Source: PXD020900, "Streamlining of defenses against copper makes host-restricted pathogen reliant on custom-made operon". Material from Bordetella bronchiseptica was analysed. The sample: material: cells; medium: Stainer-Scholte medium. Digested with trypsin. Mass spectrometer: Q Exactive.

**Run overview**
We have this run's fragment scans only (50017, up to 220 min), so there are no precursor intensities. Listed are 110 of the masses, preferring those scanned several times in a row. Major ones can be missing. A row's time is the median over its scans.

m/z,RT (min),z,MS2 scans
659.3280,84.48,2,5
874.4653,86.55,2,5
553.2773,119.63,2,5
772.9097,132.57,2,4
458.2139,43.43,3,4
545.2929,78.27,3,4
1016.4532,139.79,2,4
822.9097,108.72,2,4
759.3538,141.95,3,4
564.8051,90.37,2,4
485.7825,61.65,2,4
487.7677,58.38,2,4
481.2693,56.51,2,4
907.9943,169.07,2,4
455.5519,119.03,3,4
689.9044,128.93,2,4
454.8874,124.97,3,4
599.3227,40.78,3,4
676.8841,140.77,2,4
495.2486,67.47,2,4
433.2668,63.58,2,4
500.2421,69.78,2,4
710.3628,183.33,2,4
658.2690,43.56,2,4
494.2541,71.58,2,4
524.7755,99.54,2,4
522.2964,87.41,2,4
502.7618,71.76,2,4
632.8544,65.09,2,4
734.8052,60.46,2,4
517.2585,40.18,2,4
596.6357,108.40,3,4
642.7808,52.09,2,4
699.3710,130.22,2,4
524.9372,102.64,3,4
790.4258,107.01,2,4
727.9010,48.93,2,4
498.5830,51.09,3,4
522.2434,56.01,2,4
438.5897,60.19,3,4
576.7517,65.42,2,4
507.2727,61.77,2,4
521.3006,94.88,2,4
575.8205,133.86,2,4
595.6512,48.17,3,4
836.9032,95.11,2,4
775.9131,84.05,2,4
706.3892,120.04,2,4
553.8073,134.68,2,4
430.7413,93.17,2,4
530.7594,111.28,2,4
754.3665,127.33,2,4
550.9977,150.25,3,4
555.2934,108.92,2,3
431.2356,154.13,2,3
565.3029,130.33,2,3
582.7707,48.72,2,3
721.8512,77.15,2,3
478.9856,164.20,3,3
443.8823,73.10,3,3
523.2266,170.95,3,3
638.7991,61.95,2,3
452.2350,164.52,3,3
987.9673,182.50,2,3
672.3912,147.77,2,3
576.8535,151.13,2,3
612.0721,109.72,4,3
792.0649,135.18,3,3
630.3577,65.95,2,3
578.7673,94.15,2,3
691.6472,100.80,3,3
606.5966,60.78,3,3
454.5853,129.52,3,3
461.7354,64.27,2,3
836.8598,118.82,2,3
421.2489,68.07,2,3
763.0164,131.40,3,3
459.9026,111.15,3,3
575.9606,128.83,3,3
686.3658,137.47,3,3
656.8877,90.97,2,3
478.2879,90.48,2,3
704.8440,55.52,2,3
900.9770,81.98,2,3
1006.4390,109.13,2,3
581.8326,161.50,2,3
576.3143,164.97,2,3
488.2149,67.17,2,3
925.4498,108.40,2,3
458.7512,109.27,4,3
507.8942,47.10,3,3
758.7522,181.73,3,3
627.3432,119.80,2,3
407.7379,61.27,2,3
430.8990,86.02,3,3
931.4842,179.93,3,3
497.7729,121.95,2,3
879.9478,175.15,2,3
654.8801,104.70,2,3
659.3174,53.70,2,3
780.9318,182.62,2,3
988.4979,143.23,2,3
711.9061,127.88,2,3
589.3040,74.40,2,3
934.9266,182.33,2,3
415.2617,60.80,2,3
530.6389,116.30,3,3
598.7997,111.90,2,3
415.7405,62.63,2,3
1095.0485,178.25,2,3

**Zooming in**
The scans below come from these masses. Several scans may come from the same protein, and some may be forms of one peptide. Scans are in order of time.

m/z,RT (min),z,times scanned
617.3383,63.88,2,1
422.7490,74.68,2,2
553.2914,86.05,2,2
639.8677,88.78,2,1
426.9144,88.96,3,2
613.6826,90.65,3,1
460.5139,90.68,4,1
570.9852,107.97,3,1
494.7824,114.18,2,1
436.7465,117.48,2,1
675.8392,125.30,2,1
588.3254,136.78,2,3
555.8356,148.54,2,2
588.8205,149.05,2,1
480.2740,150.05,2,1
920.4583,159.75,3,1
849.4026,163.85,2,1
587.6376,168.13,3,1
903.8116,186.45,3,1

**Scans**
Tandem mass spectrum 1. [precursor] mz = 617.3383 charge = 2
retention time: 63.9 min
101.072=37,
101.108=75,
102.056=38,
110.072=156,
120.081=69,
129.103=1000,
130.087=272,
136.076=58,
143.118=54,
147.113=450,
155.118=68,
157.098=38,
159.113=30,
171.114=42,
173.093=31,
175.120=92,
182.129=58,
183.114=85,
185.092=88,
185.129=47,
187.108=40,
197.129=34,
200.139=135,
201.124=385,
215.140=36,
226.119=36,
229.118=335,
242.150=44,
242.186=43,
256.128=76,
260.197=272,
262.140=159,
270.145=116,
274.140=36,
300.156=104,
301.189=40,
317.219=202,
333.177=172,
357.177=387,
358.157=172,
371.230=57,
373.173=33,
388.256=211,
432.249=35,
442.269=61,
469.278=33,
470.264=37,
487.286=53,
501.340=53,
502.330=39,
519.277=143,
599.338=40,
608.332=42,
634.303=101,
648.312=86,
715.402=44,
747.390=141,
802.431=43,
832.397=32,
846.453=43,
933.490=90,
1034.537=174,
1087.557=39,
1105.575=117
Matched peaks: 101.108 a1, 129.103 y1-H2O, 130.087 y1-NH3, 147.113 y1, 182.129 b2-H2O, 183.114 b2-NH3, 200.139 b2, 262.140 y2, 301.189 b3, 333.177 y3, 373.173 int DSVA, 432.249 y4, 469.278 b5-H2O, 470.264 b5-NH3, 487.286 b5, 519.277 y5, 608.332 parent-H2O++, 634.303 y6, 715.402 b7, 747.390 y7, 802.431 b8, 846.453 y8, 933.490 y9, 1034.537 y10, 1087.557 b11, 1105.575 y11
Best candidate: KATSVIDSVADK
ID confidence: 0.99
Source protein: Small ribosomal subunit protein bS20 (rpsT, Q7WKV2)

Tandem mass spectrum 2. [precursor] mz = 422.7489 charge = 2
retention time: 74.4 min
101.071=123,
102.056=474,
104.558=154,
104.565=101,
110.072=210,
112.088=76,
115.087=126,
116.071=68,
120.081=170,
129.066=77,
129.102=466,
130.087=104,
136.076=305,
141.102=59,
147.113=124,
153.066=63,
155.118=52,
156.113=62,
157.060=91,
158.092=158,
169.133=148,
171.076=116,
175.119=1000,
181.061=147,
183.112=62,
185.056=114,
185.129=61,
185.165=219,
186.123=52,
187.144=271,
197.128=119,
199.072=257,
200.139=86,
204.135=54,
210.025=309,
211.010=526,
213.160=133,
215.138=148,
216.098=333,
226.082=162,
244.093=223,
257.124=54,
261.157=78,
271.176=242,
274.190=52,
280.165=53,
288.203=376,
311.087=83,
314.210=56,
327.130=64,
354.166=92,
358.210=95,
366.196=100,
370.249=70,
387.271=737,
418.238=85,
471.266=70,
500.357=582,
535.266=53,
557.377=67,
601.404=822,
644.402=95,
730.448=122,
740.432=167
Matched peaks: 102.056 imm(E), 112.088 imm(R-NH3), 158.092 y1-NH3, 175.119 y1, 185.165 int IV-CO, 187.144 int TI-CO, 197.128 int TI-H2O, 213.160 int IV, 215.138 int TI, 216.098 a2, 226.082 b2-H2O, 244.093 b2, 271.176 y2-NH3, 288.203 y2, 314.210 int TIV, 327.130 b3-H2O, 370.249 y3-NH3, 387.271 y3, 500.357 y4, 601.404 y5, 730.448 y6
Best candidate: NETIVLR
ID confidence: 0.99
Source protein: Adenylosuccinate synthetase (purA, Q7WHP1)

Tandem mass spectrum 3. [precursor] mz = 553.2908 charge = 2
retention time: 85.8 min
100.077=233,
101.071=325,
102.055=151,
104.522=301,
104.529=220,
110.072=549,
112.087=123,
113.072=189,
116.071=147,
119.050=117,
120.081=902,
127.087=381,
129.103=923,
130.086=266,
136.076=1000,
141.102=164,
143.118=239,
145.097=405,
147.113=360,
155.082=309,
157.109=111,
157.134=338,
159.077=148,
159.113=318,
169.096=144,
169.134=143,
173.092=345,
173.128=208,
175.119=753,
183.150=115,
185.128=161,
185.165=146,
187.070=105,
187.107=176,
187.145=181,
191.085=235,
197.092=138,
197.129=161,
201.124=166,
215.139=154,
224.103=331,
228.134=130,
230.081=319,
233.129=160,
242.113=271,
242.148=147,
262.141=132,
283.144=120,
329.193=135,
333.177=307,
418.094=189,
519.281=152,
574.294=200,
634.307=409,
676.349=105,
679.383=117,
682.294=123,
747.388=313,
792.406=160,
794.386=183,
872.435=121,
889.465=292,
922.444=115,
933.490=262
Compared with scan 1, the neutral mass is about 128.10 Da lighter. The peaks in common include scan 1's y1, y2, y3, y5, y6, y7 and y9. Moved by the same mass: scan 1's b3 to 173.092 (b2 here).
Matched peaks: 129.103 y1-H2O, 130.086 y1-NH3, 145.097 a2, 147.113 y1, 155.082 b2-H2O, 173.092 b2, 242.113 b3-H2O, 262.141 y2, 333.177 y3, 519.281 y5, 634.307 y6, 747.388 y7, 933.490 y9
Best candidate: ATSVIDSVADK
ID confidence: 0.99
Source protein: Small ribosomal subunit protein bS20 (rpsT, Q7WKV2)

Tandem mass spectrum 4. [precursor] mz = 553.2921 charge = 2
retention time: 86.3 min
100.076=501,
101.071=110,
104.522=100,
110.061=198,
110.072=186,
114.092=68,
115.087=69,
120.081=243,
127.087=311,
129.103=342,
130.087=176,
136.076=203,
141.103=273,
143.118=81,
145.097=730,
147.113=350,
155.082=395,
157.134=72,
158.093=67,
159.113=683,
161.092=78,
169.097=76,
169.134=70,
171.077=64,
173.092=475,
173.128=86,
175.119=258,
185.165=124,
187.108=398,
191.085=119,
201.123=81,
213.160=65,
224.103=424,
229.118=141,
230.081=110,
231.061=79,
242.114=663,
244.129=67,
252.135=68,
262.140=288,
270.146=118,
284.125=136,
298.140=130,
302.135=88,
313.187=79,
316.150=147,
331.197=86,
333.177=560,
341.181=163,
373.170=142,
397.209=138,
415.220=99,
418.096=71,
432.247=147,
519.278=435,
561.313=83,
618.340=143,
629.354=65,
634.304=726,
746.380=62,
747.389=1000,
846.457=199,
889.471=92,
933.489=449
Same precursor as scan 3. Recurring here: that scan's b2, y1, y2, y3, y5, y6, y7 and y9.
Matched peaks: 129.103 y1-H2O, 130.087 y1-NH3, 145.097 a2, 147.113 y1, 155.082 b2-H2O, 159.113 int SV-CO, 169.097 int SV-H2O, 173.092 b2, 185.165 int VI-CO, 187.108 int SV, 201.123 int ID-CO, 213.160 int VI, 229.118 int ID, 242.114 b3-H2O, 244.129 y2-H2O, 262.140 y2, 284.125 int DSV-H2O, 302.135 int DSV, 316.150 y3-NH3, 333.177 y3, 341.181 b4-H2O, 373.170 int DSVA, 415.220 y4-NH3, 432.247 y4, 519.278 y5, 634.304 y6, 747.389 y7, 846.457 y8, 933.489 y9
Best candidate: ATSVIDSVADK
ID confidence: 0.99
Source protein: Small ribosomal subunit protein bS20 (rpsT, Q7WKV2)

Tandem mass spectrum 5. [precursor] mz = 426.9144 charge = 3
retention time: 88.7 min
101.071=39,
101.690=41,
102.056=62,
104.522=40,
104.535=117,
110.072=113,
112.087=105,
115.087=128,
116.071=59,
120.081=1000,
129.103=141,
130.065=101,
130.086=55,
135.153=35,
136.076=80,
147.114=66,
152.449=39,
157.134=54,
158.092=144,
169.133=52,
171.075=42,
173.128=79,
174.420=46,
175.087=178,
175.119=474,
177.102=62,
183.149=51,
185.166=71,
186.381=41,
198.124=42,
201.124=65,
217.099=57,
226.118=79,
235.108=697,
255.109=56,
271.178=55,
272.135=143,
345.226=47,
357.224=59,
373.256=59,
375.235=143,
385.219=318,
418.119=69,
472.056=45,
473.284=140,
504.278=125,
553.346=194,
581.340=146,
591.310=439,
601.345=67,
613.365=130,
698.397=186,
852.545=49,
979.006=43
Matched peaks: 101.071 imm(Q), 112.087 imm(R-NH3), 158.092 y1-NH3, 175.119 y1, 255.109 b2-NH3, 272.135 b2, 345.226 y3, 357.224 a3, 385.219 b3, 473.284 y4, 553.346 a5, 581.340 b5, 601.345 y5, 698.397 y6
Best candidate: DRLPVPQQAVR
ID confidence: 0.99
Source protein: Dihydrofolate synthase/folylpolyglutamate synthase (folC, A0ABR4RHE8)

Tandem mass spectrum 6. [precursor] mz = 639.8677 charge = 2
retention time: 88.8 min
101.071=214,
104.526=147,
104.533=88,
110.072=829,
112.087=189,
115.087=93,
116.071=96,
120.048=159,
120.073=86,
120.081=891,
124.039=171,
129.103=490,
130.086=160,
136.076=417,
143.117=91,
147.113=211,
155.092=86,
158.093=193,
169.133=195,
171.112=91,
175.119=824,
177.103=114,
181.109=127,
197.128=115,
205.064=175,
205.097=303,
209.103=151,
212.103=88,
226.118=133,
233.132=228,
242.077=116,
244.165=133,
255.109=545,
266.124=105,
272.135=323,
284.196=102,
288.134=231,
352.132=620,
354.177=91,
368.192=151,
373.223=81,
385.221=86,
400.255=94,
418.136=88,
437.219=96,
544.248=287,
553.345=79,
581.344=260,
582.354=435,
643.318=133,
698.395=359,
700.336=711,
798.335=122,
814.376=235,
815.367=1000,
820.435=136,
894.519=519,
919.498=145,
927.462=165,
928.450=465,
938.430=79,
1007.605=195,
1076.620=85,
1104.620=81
Same neutral mass as scan 5, in a different charge state and at about the same time. The peaks in common include scan 5's b2, b3, b5, y1 and y6.
Matched peaks: 101.071 imm(Q), 112.087 imm(R-NH3), 158.093 y1-NH3, 175.119 y1, 255.109 b2-NH3, 272.135 b2, 354.177 int PQQ, 368.192 b3-NH3, 385.221 b3, 553.345 a5, 581.344 b5, 582.354 y10++, 698.395 y6, 894.519 y8, 1007.605 y9, 1076.620 a10, 1104.620 b10
Best candidate: DRLPVPQQAVR
ID confidence: 0.99
Source protein: Dihydrofolate synthase/folylpolyglutamate synthase (folC, A0ABR4RHE8)

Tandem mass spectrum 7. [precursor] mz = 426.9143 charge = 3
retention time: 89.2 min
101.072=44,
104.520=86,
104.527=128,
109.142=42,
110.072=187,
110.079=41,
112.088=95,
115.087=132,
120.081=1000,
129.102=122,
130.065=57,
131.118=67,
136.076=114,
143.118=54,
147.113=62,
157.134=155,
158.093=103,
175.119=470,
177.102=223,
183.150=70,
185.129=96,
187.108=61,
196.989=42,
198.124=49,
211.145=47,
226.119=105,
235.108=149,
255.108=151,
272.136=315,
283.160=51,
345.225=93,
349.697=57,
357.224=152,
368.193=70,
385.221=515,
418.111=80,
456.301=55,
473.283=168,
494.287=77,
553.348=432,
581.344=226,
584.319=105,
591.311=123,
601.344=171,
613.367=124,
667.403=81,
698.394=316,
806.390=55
Same neutral mass as scan 6, in a different charge state and at about the same time. The peaks in common include that scan's b2, b3, b5, y1 and y6.
Matched peaks: 101.072 imm(Q), 112.088 imm(R-NH3), 158.093 y1-NH3, 175.119 y1, 183.150 int LP-CO, 198.124 int PQ-CO, 211.145 int LP, 226.119 int PQ, 255.108 b2-NH3, 272.136 b2, 345.225 y3, 349.697 y6++, 357.224 a3, 368.193 b3-NH3, 385.221 b3, 473.283 y4, 553.348 a5, 581.344 b5, 584.319 y5-NH3, 601.344 y5, 698.394 y6
Best candidate: DRLPVPQQAVR
ID confidence: 0.99
Source protein: Dihydrofolate synthase/folylpolyglutamate synthase (folC, A0ABR4RHE8)

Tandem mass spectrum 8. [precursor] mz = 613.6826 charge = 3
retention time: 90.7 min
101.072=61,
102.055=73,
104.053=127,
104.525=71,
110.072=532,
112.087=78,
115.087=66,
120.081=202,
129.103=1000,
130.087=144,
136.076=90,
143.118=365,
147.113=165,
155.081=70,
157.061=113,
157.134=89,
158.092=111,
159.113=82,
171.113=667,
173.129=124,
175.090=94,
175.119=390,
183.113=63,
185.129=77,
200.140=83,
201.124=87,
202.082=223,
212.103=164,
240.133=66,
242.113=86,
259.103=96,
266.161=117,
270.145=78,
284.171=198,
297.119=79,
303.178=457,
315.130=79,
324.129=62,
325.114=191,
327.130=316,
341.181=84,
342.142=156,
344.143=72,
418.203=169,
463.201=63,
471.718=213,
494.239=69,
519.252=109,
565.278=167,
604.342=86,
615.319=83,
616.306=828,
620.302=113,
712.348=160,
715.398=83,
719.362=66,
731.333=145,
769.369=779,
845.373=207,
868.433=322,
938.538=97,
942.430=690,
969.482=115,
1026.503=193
Compared with scan 1, the neutral mass is about 605.36 Da heavier. Shared peaks include scan 1's b2, b7 and y1. Shifted by that mass: that scan's y3 to 938.538 (y8 here).
Matched peaks: 110.072 imm(H), 129.103 y1-H2O, 130.087 y1-NH3, 147.113 y1, 183.113 b2-NH3, 200.140 b2, 266.161 y2-H2O, 284.171 y2, 715.398 b7, 938.538 y8
Best candidate: KATSVIDSVADKNIIHK
ID confidence: 0.90
Source protein: Small ribosomal subunit protein bS20 (rpsT, Q7WKV2)

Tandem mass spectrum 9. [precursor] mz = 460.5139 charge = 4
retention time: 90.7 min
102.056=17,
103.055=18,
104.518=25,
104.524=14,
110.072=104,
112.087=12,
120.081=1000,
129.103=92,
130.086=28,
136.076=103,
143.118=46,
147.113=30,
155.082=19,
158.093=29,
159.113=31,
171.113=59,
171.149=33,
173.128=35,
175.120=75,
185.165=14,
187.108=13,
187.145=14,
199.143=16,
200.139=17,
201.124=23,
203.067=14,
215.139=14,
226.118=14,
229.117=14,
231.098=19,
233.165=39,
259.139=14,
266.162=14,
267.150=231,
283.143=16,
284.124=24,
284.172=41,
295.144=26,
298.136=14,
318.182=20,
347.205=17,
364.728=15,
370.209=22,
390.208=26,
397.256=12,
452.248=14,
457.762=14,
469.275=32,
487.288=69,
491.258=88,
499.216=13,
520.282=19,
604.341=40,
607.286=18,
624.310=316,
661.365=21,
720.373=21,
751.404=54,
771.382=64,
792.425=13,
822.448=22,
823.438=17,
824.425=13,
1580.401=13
Same neutral mass as scan 8, at another charge and at about the same time. Recurring here: that scan's b2, y1 and y2.
Matched peaks: 110.072 imm(H), 129.103 y1-H2O, 130.086 y1-NH3, 147.113 y1, 200.139 b2, 266.162 y2-H2O, 284.172 y2, 370.209 b4-H2O, 397.256 y3, 469.275 b5-H2O, 487.288 b5
Best candidate: KATSVIDSVADKNIIHK
ID confidence: 0.90
Source protein: Small ribosomal subunit protein bS20 (rpsT, Q7WKV2)

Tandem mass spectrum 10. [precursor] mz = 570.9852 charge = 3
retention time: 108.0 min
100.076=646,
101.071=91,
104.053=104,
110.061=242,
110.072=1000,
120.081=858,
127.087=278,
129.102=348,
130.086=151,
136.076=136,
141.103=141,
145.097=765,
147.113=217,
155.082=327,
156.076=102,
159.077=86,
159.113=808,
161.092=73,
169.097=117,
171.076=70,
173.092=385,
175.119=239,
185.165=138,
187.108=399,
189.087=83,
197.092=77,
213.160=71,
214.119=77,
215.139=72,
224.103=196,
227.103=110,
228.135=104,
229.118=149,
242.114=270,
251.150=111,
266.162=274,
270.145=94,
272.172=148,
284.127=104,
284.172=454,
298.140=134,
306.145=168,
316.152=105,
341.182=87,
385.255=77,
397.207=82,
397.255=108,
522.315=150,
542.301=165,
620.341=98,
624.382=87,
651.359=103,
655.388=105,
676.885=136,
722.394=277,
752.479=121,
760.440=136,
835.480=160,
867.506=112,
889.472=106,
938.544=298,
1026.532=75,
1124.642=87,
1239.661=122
Compared with scan 8, this peptide measures about 128.09 Da lighter. The peaks in common include that scan's y1, y2 and y8.
Matched peaks: 110.072 imm(H), 129.102 y1-H2O, 130.086 y1-NH3, 145.097 a2, 147.113 y1, 155.082 b2-H2O, 173.092 b2, 242.114 b3-H2O, 266.162 y2-H2O, 284.172 y2, 298.140 int IDS-H2O, 316.152 int IDS, 341.182 b4-H2O, 397.255 y3, 620.341 y11++, 624.382 y5, 676.885 y12++, 752.479 y6, 867.506 y7, 938.544 y8, 1124.642 y10, 1239.661 y11
Best candidate: ATSVIDSVADKNIIHK
ID confidence: 0.99
Source protein: Small ribosomal subunit protein bS20 (rpsT, Q7WKV2)
Likely also present: TGFLAEHLPR [z=2] - 159.077 b2, 175.119 y1, 272.172 y2, 306.145 b3, 385.255 y3, 522.315 y4, 651.359 y5, 722.394 y6, 835.480 y7

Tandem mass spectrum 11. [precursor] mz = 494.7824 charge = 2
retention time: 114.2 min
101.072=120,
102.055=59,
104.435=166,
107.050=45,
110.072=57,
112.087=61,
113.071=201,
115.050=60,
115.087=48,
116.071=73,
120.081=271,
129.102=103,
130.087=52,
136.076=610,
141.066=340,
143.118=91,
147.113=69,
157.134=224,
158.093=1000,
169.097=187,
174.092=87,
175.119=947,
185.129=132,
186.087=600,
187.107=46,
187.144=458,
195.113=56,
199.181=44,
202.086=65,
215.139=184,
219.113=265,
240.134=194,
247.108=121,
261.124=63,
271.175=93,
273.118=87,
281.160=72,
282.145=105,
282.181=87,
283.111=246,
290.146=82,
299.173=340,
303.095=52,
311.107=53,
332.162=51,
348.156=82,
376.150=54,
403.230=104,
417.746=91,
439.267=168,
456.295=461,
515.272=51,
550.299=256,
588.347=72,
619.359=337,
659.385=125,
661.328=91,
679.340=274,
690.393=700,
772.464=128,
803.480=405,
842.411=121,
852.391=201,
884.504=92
Matched peaks: 112.087 imm(R-NH3), 136.076 imm(Y), 157.134 int AL-CO, 158.093 a2, 169.097 int PA, 175.119 y1, 185.129 int AL, 186.087 b2, 261.124 int YP, 271.175 a3, 281.160 b3-H2O, 282.145 b3-NH3, 282.181 int PAL, 299.173 b3, 332.162 int AYP, 439.267 y4-NH3, 456.295 y4, 619.359 y5, 690.393 y6, 803.480 y7
Best candidate: NALAYPALR
ID confidence: 0.99
Source protein: Dihydrofolate synthase/folylpolyglutamate synthase (folC, A0ABR4RHE8)
Likely also present: M(+15.99)YEFLDR [z=2] - 290.146 y2, 311.107 b2, 403.230 y3, 550.299 y4, 679.340 y5, 842.411 y6

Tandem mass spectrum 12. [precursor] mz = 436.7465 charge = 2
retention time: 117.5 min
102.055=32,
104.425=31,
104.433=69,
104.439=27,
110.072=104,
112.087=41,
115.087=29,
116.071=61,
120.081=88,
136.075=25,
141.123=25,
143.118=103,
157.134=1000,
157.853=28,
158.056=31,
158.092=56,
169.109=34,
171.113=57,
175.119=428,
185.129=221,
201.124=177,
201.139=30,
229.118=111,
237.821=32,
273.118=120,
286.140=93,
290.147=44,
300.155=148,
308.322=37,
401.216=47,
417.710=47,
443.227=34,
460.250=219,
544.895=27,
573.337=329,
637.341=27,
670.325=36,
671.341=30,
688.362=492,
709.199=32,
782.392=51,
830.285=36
Matched peaks: 112.087 imm(R-NH3), 143.118 int LG-CO, 157.134 a2, 158.092 y1-NH3, 171.113 int LG, 175.119 y1, 185.129 b2, 201.124 int ID-CO, 229.118 int ID, 273.118 y2-NH3, 286.140 int DLG, 290.147 y2, 300.155 b3, 443.227 y4-NH3, 460.250 y4, 573.337 y5, 671.341 y6-NH3, 688.362 y6
Best candidate: AIDLGLDR
ID confidence: 0.99
Source protein: Dihydrofolate synthase/folylpolyglutamate synthase (folC, A0ABR4RHE8)

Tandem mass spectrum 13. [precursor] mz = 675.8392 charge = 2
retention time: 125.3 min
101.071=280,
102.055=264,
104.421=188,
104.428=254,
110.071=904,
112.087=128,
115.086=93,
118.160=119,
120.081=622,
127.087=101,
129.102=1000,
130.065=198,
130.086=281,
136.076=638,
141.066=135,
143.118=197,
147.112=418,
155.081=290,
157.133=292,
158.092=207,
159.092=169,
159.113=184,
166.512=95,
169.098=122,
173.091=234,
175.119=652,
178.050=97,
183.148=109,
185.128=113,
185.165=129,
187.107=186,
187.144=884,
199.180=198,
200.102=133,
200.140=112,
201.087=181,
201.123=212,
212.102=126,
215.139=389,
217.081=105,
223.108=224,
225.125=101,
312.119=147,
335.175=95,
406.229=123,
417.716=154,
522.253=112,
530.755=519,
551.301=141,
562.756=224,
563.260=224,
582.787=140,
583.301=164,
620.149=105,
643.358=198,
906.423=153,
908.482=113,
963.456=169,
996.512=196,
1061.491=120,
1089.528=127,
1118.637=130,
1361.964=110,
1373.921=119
Matched peaks: no assignments
Best candidate: unknown

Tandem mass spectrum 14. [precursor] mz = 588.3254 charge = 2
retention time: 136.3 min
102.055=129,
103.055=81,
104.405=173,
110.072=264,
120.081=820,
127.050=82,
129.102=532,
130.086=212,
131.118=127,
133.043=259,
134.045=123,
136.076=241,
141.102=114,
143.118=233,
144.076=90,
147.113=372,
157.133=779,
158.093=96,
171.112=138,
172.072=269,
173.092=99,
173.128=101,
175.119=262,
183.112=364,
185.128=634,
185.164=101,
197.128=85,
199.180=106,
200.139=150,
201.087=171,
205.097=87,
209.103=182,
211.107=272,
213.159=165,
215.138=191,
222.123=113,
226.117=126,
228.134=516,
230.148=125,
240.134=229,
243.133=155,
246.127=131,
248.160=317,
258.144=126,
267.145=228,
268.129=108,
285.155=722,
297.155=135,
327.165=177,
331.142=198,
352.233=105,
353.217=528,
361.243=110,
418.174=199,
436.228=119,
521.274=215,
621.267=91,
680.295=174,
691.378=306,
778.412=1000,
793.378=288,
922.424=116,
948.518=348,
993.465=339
Matched peaks: 129.102 y1-H2O, 130.086 y1-NH3, 133.043 imm(C(cam)), 147.113 y1, 200.139 a2, 211.107 b2-NH3, 228.134 b2, 230.148 y2-H2O, 240.134 int GIS-H2O, 248.160 y2, 258.144 int GIS, 267.145 b3-H2O, 268.129 b3-NH3, 285.155 b3, 331.142 int GLC(+57.02), 361.243 y3, 418.174 int SGLC(+57.02), 521.274 y4, 691.378 y6, 778.412 y7, 948.518 y9
Best candidate: LNGISGLC(+57.02)ITK
ID confidence: 0.99
Source protein: Adenylosuccinate synthetase (purA, Q7WHP1)

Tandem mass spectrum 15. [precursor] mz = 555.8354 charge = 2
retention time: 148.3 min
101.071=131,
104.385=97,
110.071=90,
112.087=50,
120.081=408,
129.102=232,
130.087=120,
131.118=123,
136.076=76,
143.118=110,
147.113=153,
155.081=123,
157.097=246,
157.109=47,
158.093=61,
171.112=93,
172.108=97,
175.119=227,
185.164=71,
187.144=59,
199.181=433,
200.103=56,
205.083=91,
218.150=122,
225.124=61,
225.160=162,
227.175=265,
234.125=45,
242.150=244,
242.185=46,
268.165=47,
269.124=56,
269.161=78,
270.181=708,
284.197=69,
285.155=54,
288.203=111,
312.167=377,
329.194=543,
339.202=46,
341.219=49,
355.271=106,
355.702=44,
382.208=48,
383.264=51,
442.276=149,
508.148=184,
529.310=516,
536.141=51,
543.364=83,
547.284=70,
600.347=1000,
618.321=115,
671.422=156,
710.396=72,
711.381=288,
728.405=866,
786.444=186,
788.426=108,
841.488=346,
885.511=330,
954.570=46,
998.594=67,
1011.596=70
Matched peaks: 101.071 imm(Q), 112.087 imm(R-NH3), 129.102 a2, 143.118 int GL-CO, 155.081 int PG, 157.097 b2, 157.109 y1-H2O, 158.093 y1-NH3, 171.112 int GL, 172.108 int QA-CO, 175.119 y1, 200.103 int QA, 242.150 int LQ, 242.185 a3, 268.165 int LPG, 270.181 b3, 284.197 int GLL, 312.167 y3-NH3, 329.194 y3, 355.271 a4, 355.702 y7-H2O++, 383.264 b4, 442.276 y4, 529.310 y5, 600.347 y6, 710.396 y7-H2O, 711.381 y7-NH3, 728.405 y7, 841.488 y8, 954.570 y9, 1011.596 y10
Best candidate: VGLLQASLPGR
ID confidence: 0.99
Source protein: Dihydrofolate synthase/folylpolyglutamate synthase (folC, A0ABR4RHE8)
Likely also present: ILVDQGLVVR [z=2] - 227.175 b2, 543.364 y5, 671.422 y6, 786.444 y7, 885.511 y8, 998.594 y9

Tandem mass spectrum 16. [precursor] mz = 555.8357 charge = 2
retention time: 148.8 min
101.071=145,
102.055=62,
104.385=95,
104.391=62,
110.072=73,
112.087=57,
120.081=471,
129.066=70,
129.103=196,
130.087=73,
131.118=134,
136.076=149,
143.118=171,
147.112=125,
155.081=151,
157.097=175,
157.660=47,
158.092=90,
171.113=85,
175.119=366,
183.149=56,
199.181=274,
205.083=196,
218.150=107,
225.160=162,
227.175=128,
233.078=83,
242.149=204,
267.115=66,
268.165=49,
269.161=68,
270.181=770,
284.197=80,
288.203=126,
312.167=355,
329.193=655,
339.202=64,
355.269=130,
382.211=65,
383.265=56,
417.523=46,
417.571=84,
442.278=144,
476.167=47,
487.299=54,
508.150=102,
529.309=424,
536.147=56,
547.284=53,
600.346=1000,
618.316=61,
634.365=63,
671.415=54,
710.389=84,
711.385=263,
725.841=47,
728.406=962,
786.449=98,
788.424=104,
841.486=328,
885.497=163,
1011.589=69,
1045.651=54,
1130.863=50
Same precursor as scan 15. Shared peaks include scan 15's y1, y3, y4, y5, y6, y7, y8 and y10.
Matched peaks: 101.071 imm(Q), 112.087 imm(R-NH3), 129.103 a2, 143.118 int GL-CO, 155.081 int PG, 157.097 b2, 158.092 y1-NH3, 171.113 int GL, 175.119 y1, 199.181 int LL-CO, 227.175 int LL, 242.149 int LQ, 268.165 int LPG, 270.181 b3, 284.197 int GLL, 312.167 y3-NH3, 329.193 y3, 355.269 a4, 383.265 b4, 442.278 y4, 529.309 y5, 600.346 y6, 710.389 y7-H2O, 711.385 y7-NH3, 728.406 y7, 841.486 y8, 1011.589 y10
Best candidate: VGLLQASLPGR
ID confidence: 0.99
Source protein: Dihydrofolate synthase/folylpolyglutamate synthase (folC, A0ABR4RHE8)

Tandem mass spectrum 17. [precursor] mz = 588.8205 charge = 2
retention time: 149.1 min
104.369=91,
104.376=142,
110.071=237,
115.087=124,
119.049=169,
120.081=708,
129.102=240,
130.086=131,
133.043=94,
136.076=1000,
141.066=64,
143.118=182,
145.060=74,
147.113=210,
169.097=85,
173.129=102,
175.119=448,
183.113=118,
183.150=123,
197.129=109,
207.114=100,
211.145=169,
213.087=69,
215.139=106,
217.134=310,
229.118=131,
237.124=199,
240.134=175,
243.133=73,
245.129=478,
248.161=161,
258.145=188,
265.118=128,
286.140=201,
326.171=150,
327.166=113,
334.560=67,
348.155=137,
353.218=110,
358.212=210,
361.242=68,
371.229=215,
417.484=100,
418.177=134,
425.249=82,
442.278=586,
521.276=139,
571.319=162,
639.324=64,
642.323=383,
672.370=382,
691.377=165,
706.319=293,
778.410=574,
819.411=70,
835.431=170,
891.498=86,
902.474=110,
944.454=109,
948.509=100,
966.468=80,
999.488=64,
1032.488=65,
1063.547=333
Relative to scan 14, this peptide measures about 0.99 Da heavier. Recurring here: scan 14's y1, y2, y3, y4, y6, y7 and y9. Moved by the same mass: that scan's b2 to 229.118, b3 to 286.140.
Matched peaks: 129.102 y1-H2O, 130.086 y1-NH3, 133.043 imm(C(cam)), 147.113 y1, 229.118 b2, 248.161 y2, 258.145 a3, 286.140 b3, 361.242 y3, 371.229 int ISGL, 418.177 int SGLC(+57.02), 521.276 y4, 639.324 b7-NH3, 691.377 y6, 778.410 y7, 891.498 y8, 948.509 y9, 1063.547 y10
Best candidate: LN(+0.98)GISGLC(+57.02)ITK
ID confidence: 0.99
Source protein: Adenylosuccinate synthetase (purA, Q7WHP1)

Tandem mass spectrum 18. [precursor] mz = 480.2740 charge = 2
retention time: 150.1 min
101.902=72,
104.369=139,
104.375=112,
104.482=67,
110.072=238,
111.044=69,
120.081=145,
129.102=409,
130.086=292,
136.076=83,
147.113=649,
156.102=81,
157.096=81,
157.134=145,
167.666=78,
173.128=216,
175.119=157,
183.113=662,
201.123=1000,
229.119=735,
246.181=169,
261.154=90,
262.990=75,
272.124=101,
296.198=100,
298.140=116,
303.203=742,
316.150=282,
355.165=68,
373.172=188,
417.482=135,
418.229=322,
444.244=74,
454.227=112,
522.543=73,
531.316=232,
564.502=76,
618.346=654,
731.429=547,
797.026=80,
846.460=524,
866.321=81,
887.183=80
Matched peaks: 129.102 y1-H2O, 130.086 y1-NH3, 147.113 y1, 157.096 int GV, 201.123 a2, 229.119 b2, 246.181 y2, 272.124 int DGV, 298.140 int DLS-H2O, 303.203 y3, 316.150 int DLS, 373.172 int SLDG, 418.229 y4, 531.316 y5, 618.346 y6, 731.429 y7, 846.460 y8
Best candidate: LDLSLDGVK
ID confidence: 0.99
Source protein: Dihydrofolate synthase/folylpolyglutamate synthase (folC, A0ABR4RHE8)

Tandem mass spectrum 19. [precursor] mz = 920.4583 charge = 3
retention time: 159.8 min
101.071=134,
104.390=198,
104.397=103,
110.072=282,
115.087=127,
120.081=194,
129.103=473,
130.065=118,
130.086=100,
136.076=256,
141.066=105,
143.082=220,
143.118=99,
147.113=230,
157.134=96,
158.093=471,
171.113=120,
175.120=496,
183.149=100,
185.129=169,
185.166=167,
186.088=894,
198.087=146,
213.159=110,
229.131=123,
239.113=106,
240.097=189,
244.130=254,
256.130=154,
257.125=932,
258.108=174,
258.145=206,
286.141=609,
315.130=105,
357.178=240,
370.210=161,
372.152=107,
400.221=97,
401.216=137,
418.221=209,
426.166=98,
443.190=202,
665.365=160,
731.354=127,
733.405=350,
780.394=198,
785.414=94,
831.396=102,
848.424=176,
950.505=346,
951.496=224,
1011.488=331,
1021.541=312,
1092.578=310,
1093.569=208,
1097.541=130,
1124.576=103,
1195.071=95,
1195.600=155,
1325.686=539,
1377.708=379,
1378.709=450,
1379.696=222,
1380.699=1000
Matched peaks: no assignments
Best candidate: unidentified

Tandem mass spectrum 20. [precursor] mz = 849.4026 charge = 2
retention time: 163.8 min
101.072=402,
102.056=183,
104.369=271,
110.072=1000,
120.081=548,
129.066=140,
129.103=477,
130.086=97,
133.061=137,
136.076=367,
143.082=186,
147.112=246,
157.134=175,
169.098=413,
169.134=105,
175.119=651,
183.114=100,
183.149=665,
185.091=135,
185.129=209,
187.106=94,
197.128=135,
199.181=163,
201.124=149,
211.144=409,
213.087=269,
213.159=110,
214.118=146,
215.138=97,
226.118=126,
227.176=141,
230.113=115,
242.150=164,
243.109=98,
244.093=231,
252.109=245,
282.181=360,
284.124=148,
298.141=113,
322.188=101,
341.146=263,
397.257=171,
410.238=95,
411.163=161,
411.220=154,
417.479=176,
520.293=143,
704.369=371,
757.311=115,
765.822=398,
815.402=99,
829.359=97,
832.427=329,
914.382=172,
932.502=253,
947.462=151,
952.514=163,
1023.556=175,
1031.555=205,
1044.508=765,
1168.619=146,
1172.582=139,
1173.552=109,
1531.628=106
Matched peaks: no assignments
Best candidate: unknown
Some peaks fit a peptide that may have been co-isolated: HNQTFNSQYHSADPAELPIAQPDQPSPFTR [z=4] - 175.119 y1, 252.109 b2, 704.369 y6, 829.359 b7, 832.427 y7, 947.462 y8, 1044.508 y9

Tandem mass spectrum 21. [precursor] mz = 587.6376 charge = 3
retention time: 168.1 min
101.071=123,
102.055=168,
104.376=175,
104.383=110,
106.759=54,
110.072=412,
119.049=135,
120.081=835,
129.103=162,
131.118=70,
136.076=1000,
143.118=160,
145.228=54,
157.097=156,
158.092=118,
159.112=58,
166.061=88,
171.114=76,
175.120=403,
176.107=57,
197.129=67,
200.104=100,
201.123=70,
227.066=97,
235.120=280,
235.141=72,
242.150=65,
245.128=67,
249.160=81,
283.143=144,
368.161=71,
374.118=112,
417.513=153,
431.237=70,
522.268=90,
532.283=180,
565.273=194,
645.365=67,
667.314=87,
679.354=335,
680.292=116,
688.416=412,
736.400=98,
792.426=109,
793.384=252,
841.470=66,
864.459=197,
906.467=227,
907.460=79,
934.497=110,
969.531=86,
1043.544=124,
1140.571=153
Matched peaks: 102.055 imm(E), 110.072 imm(H), 120.081 imm(F), 129.103 a2, 136.076 imm(Y), 143.118 int GL-CO, 157.097 b2, 158.092 y1-NH3, 171.114 int GL, 175.120 y1, 235.120 int PH, 283.143 y4++, 522.268 y8++, 565.273 y4, 680.292 y5, 793.384 y6, 906.467 y7, 1043.544 y8, 1140.571 y9
Best candidate: VGLYTSPHLIDFNER
ID confidence: 0.99
Source protein: Dihydrofolate synthase/folylpolyglutamate synthase (folC, A0ABR4RHE8)
Likely also present: KDLLSVNAQIFTAQGR [z=3] - 431.237 y4, 532.283 y5, 679.354 y6, 969.531 b9

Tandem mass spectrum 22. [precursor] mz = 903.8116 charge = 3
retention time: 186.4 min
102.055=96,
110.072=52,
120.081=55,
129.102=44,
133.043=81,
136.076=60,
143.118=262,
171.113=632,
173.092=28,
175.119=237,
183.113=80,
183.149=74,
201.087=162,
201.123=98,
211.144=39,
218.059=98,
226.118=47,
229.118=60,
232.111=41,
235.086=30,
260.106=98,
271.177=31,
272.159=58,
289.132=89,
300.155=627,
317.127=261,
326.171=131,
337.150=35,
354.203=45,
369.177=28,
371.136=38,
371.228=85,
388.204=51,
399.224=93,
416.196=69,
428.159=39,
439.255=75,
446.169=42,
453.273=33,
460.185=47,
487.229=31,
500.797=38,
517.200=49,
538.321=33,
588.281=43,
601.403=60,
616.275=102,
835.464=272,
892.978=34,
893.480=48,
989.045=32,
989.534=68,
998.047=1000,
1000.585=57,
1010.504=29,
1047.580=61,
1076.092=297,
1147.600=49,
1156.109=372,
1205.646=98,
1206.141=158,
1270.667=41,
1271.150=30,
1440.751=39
Matched peaks: 102.055 imm(E), 133.043 imm(C(cam)), 143.118 a2, 171.113 b2, 173.092 int AE-CO, 175.119 y1, 183.149 int PI-CO, 201.087 int AE, 201.123 int EV-CO, 211.144 int PI, 218.059 int C(+57.02)G, 229.118 int EV, 232.111 int VC(+57.02)-CO, 260.106 int VC(+57.02), 271.177 y2-NH3, 272.159 a3, 300.155 b3, 317.127 int VC(+57.02)G, 326.171 int PID, 371.228 a4, 399.224 b4, 416.196 int VC(+57.02)GV, 439.255 int PIDL, 446.169 int EVC(+57.02)G, 460.185 int AEVC(+57.02), 500.797 y8++, 538.321 int PIDLV, 588.281 a6, 601.403 y5, 616.275 b6, 835.464 y15++, 892.978 y16++, 893.480 y16++ 13C, 989.045 y18-H2O++, 989.534 y18-NH3++, 998.047 y18++, 1000.585 y8, 1047.580 y19++, 1076.092 y20++, 1147.600 y21-NH3++, 1156.109 y21++, 1205.646 y22++, 1206.141 y22++ 13C, 1440.751 b14
Best candidate: VAEVC(+57.02)GVPIDLVSTGPDRNETIVLR
ID confidence: 0.99
Source protein: Adenylosuccinate synthetase (purA, Q7WHP1)

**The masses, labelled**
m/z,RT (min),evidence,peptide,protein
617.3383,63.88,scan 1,KATSVIDSVADK,rpsT
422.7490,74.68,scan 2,NETIVLR,purA
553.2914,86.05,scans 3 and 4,ATSVIDSVADK,rpsT
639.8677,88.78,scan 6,DRLPVPQQAVR,folC
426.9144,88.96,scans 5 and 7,DRLPVPQQAVR,folC
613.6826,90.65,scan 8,KATSVIDSVADKNIIHK,rpsT
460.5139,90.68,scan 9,KATSVIDSVADKNIIHK,rpsT
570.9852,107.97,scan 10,ATSVIDSVADKNIIHK,rpsT
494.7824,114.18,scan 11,NALAYPALR,folC
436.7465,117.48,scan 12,AIDLGLDR,folC
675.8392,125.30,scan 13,not assigned,-
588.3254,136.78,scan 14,LNGISGLC(+57.02)ITK,purA
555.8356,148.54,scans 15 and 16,VGLLQASLPGR,folC
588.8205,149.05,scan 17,LN(+0.98)GISGLC(+57.02)ITK,purA
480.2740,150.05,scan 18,LDLSLDGVK,folC
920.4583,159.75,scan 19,not assigned,-
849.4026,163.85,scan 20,not assigned,-
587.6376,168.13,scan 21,VGLYTSPHLIDFNER,folC
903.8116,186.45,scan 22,VAEVC(+57.02)GVPIDLVSTGPDRNETIVLR,purA

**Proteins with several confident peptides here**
- Scans 1, 3, 4, 8, 9 and 10: 4 peptides of Small ribosomal subunit protein bS20 (rpsT, Q7WKV2). These scans cover residues 53-69 of its 87 residues.
- Scans 2, 14, 17 and 22: 3 peptides of Adenylosuccinate synthetase (purA, Q7WHP1). These scans cover residues 326-336 and 406-430 of its 435 residues.
- Scans 5, 6, 7, 11, 12, 15, 16, 18 and 21: 6 peptides of Dihydrofolate synthase/folylpolyglutamate synthase (folC, A0ABR4RHE8). These scans cover residues 26-33, 41-49, 76-90, 244-252 and 272-293 of its 435 residues.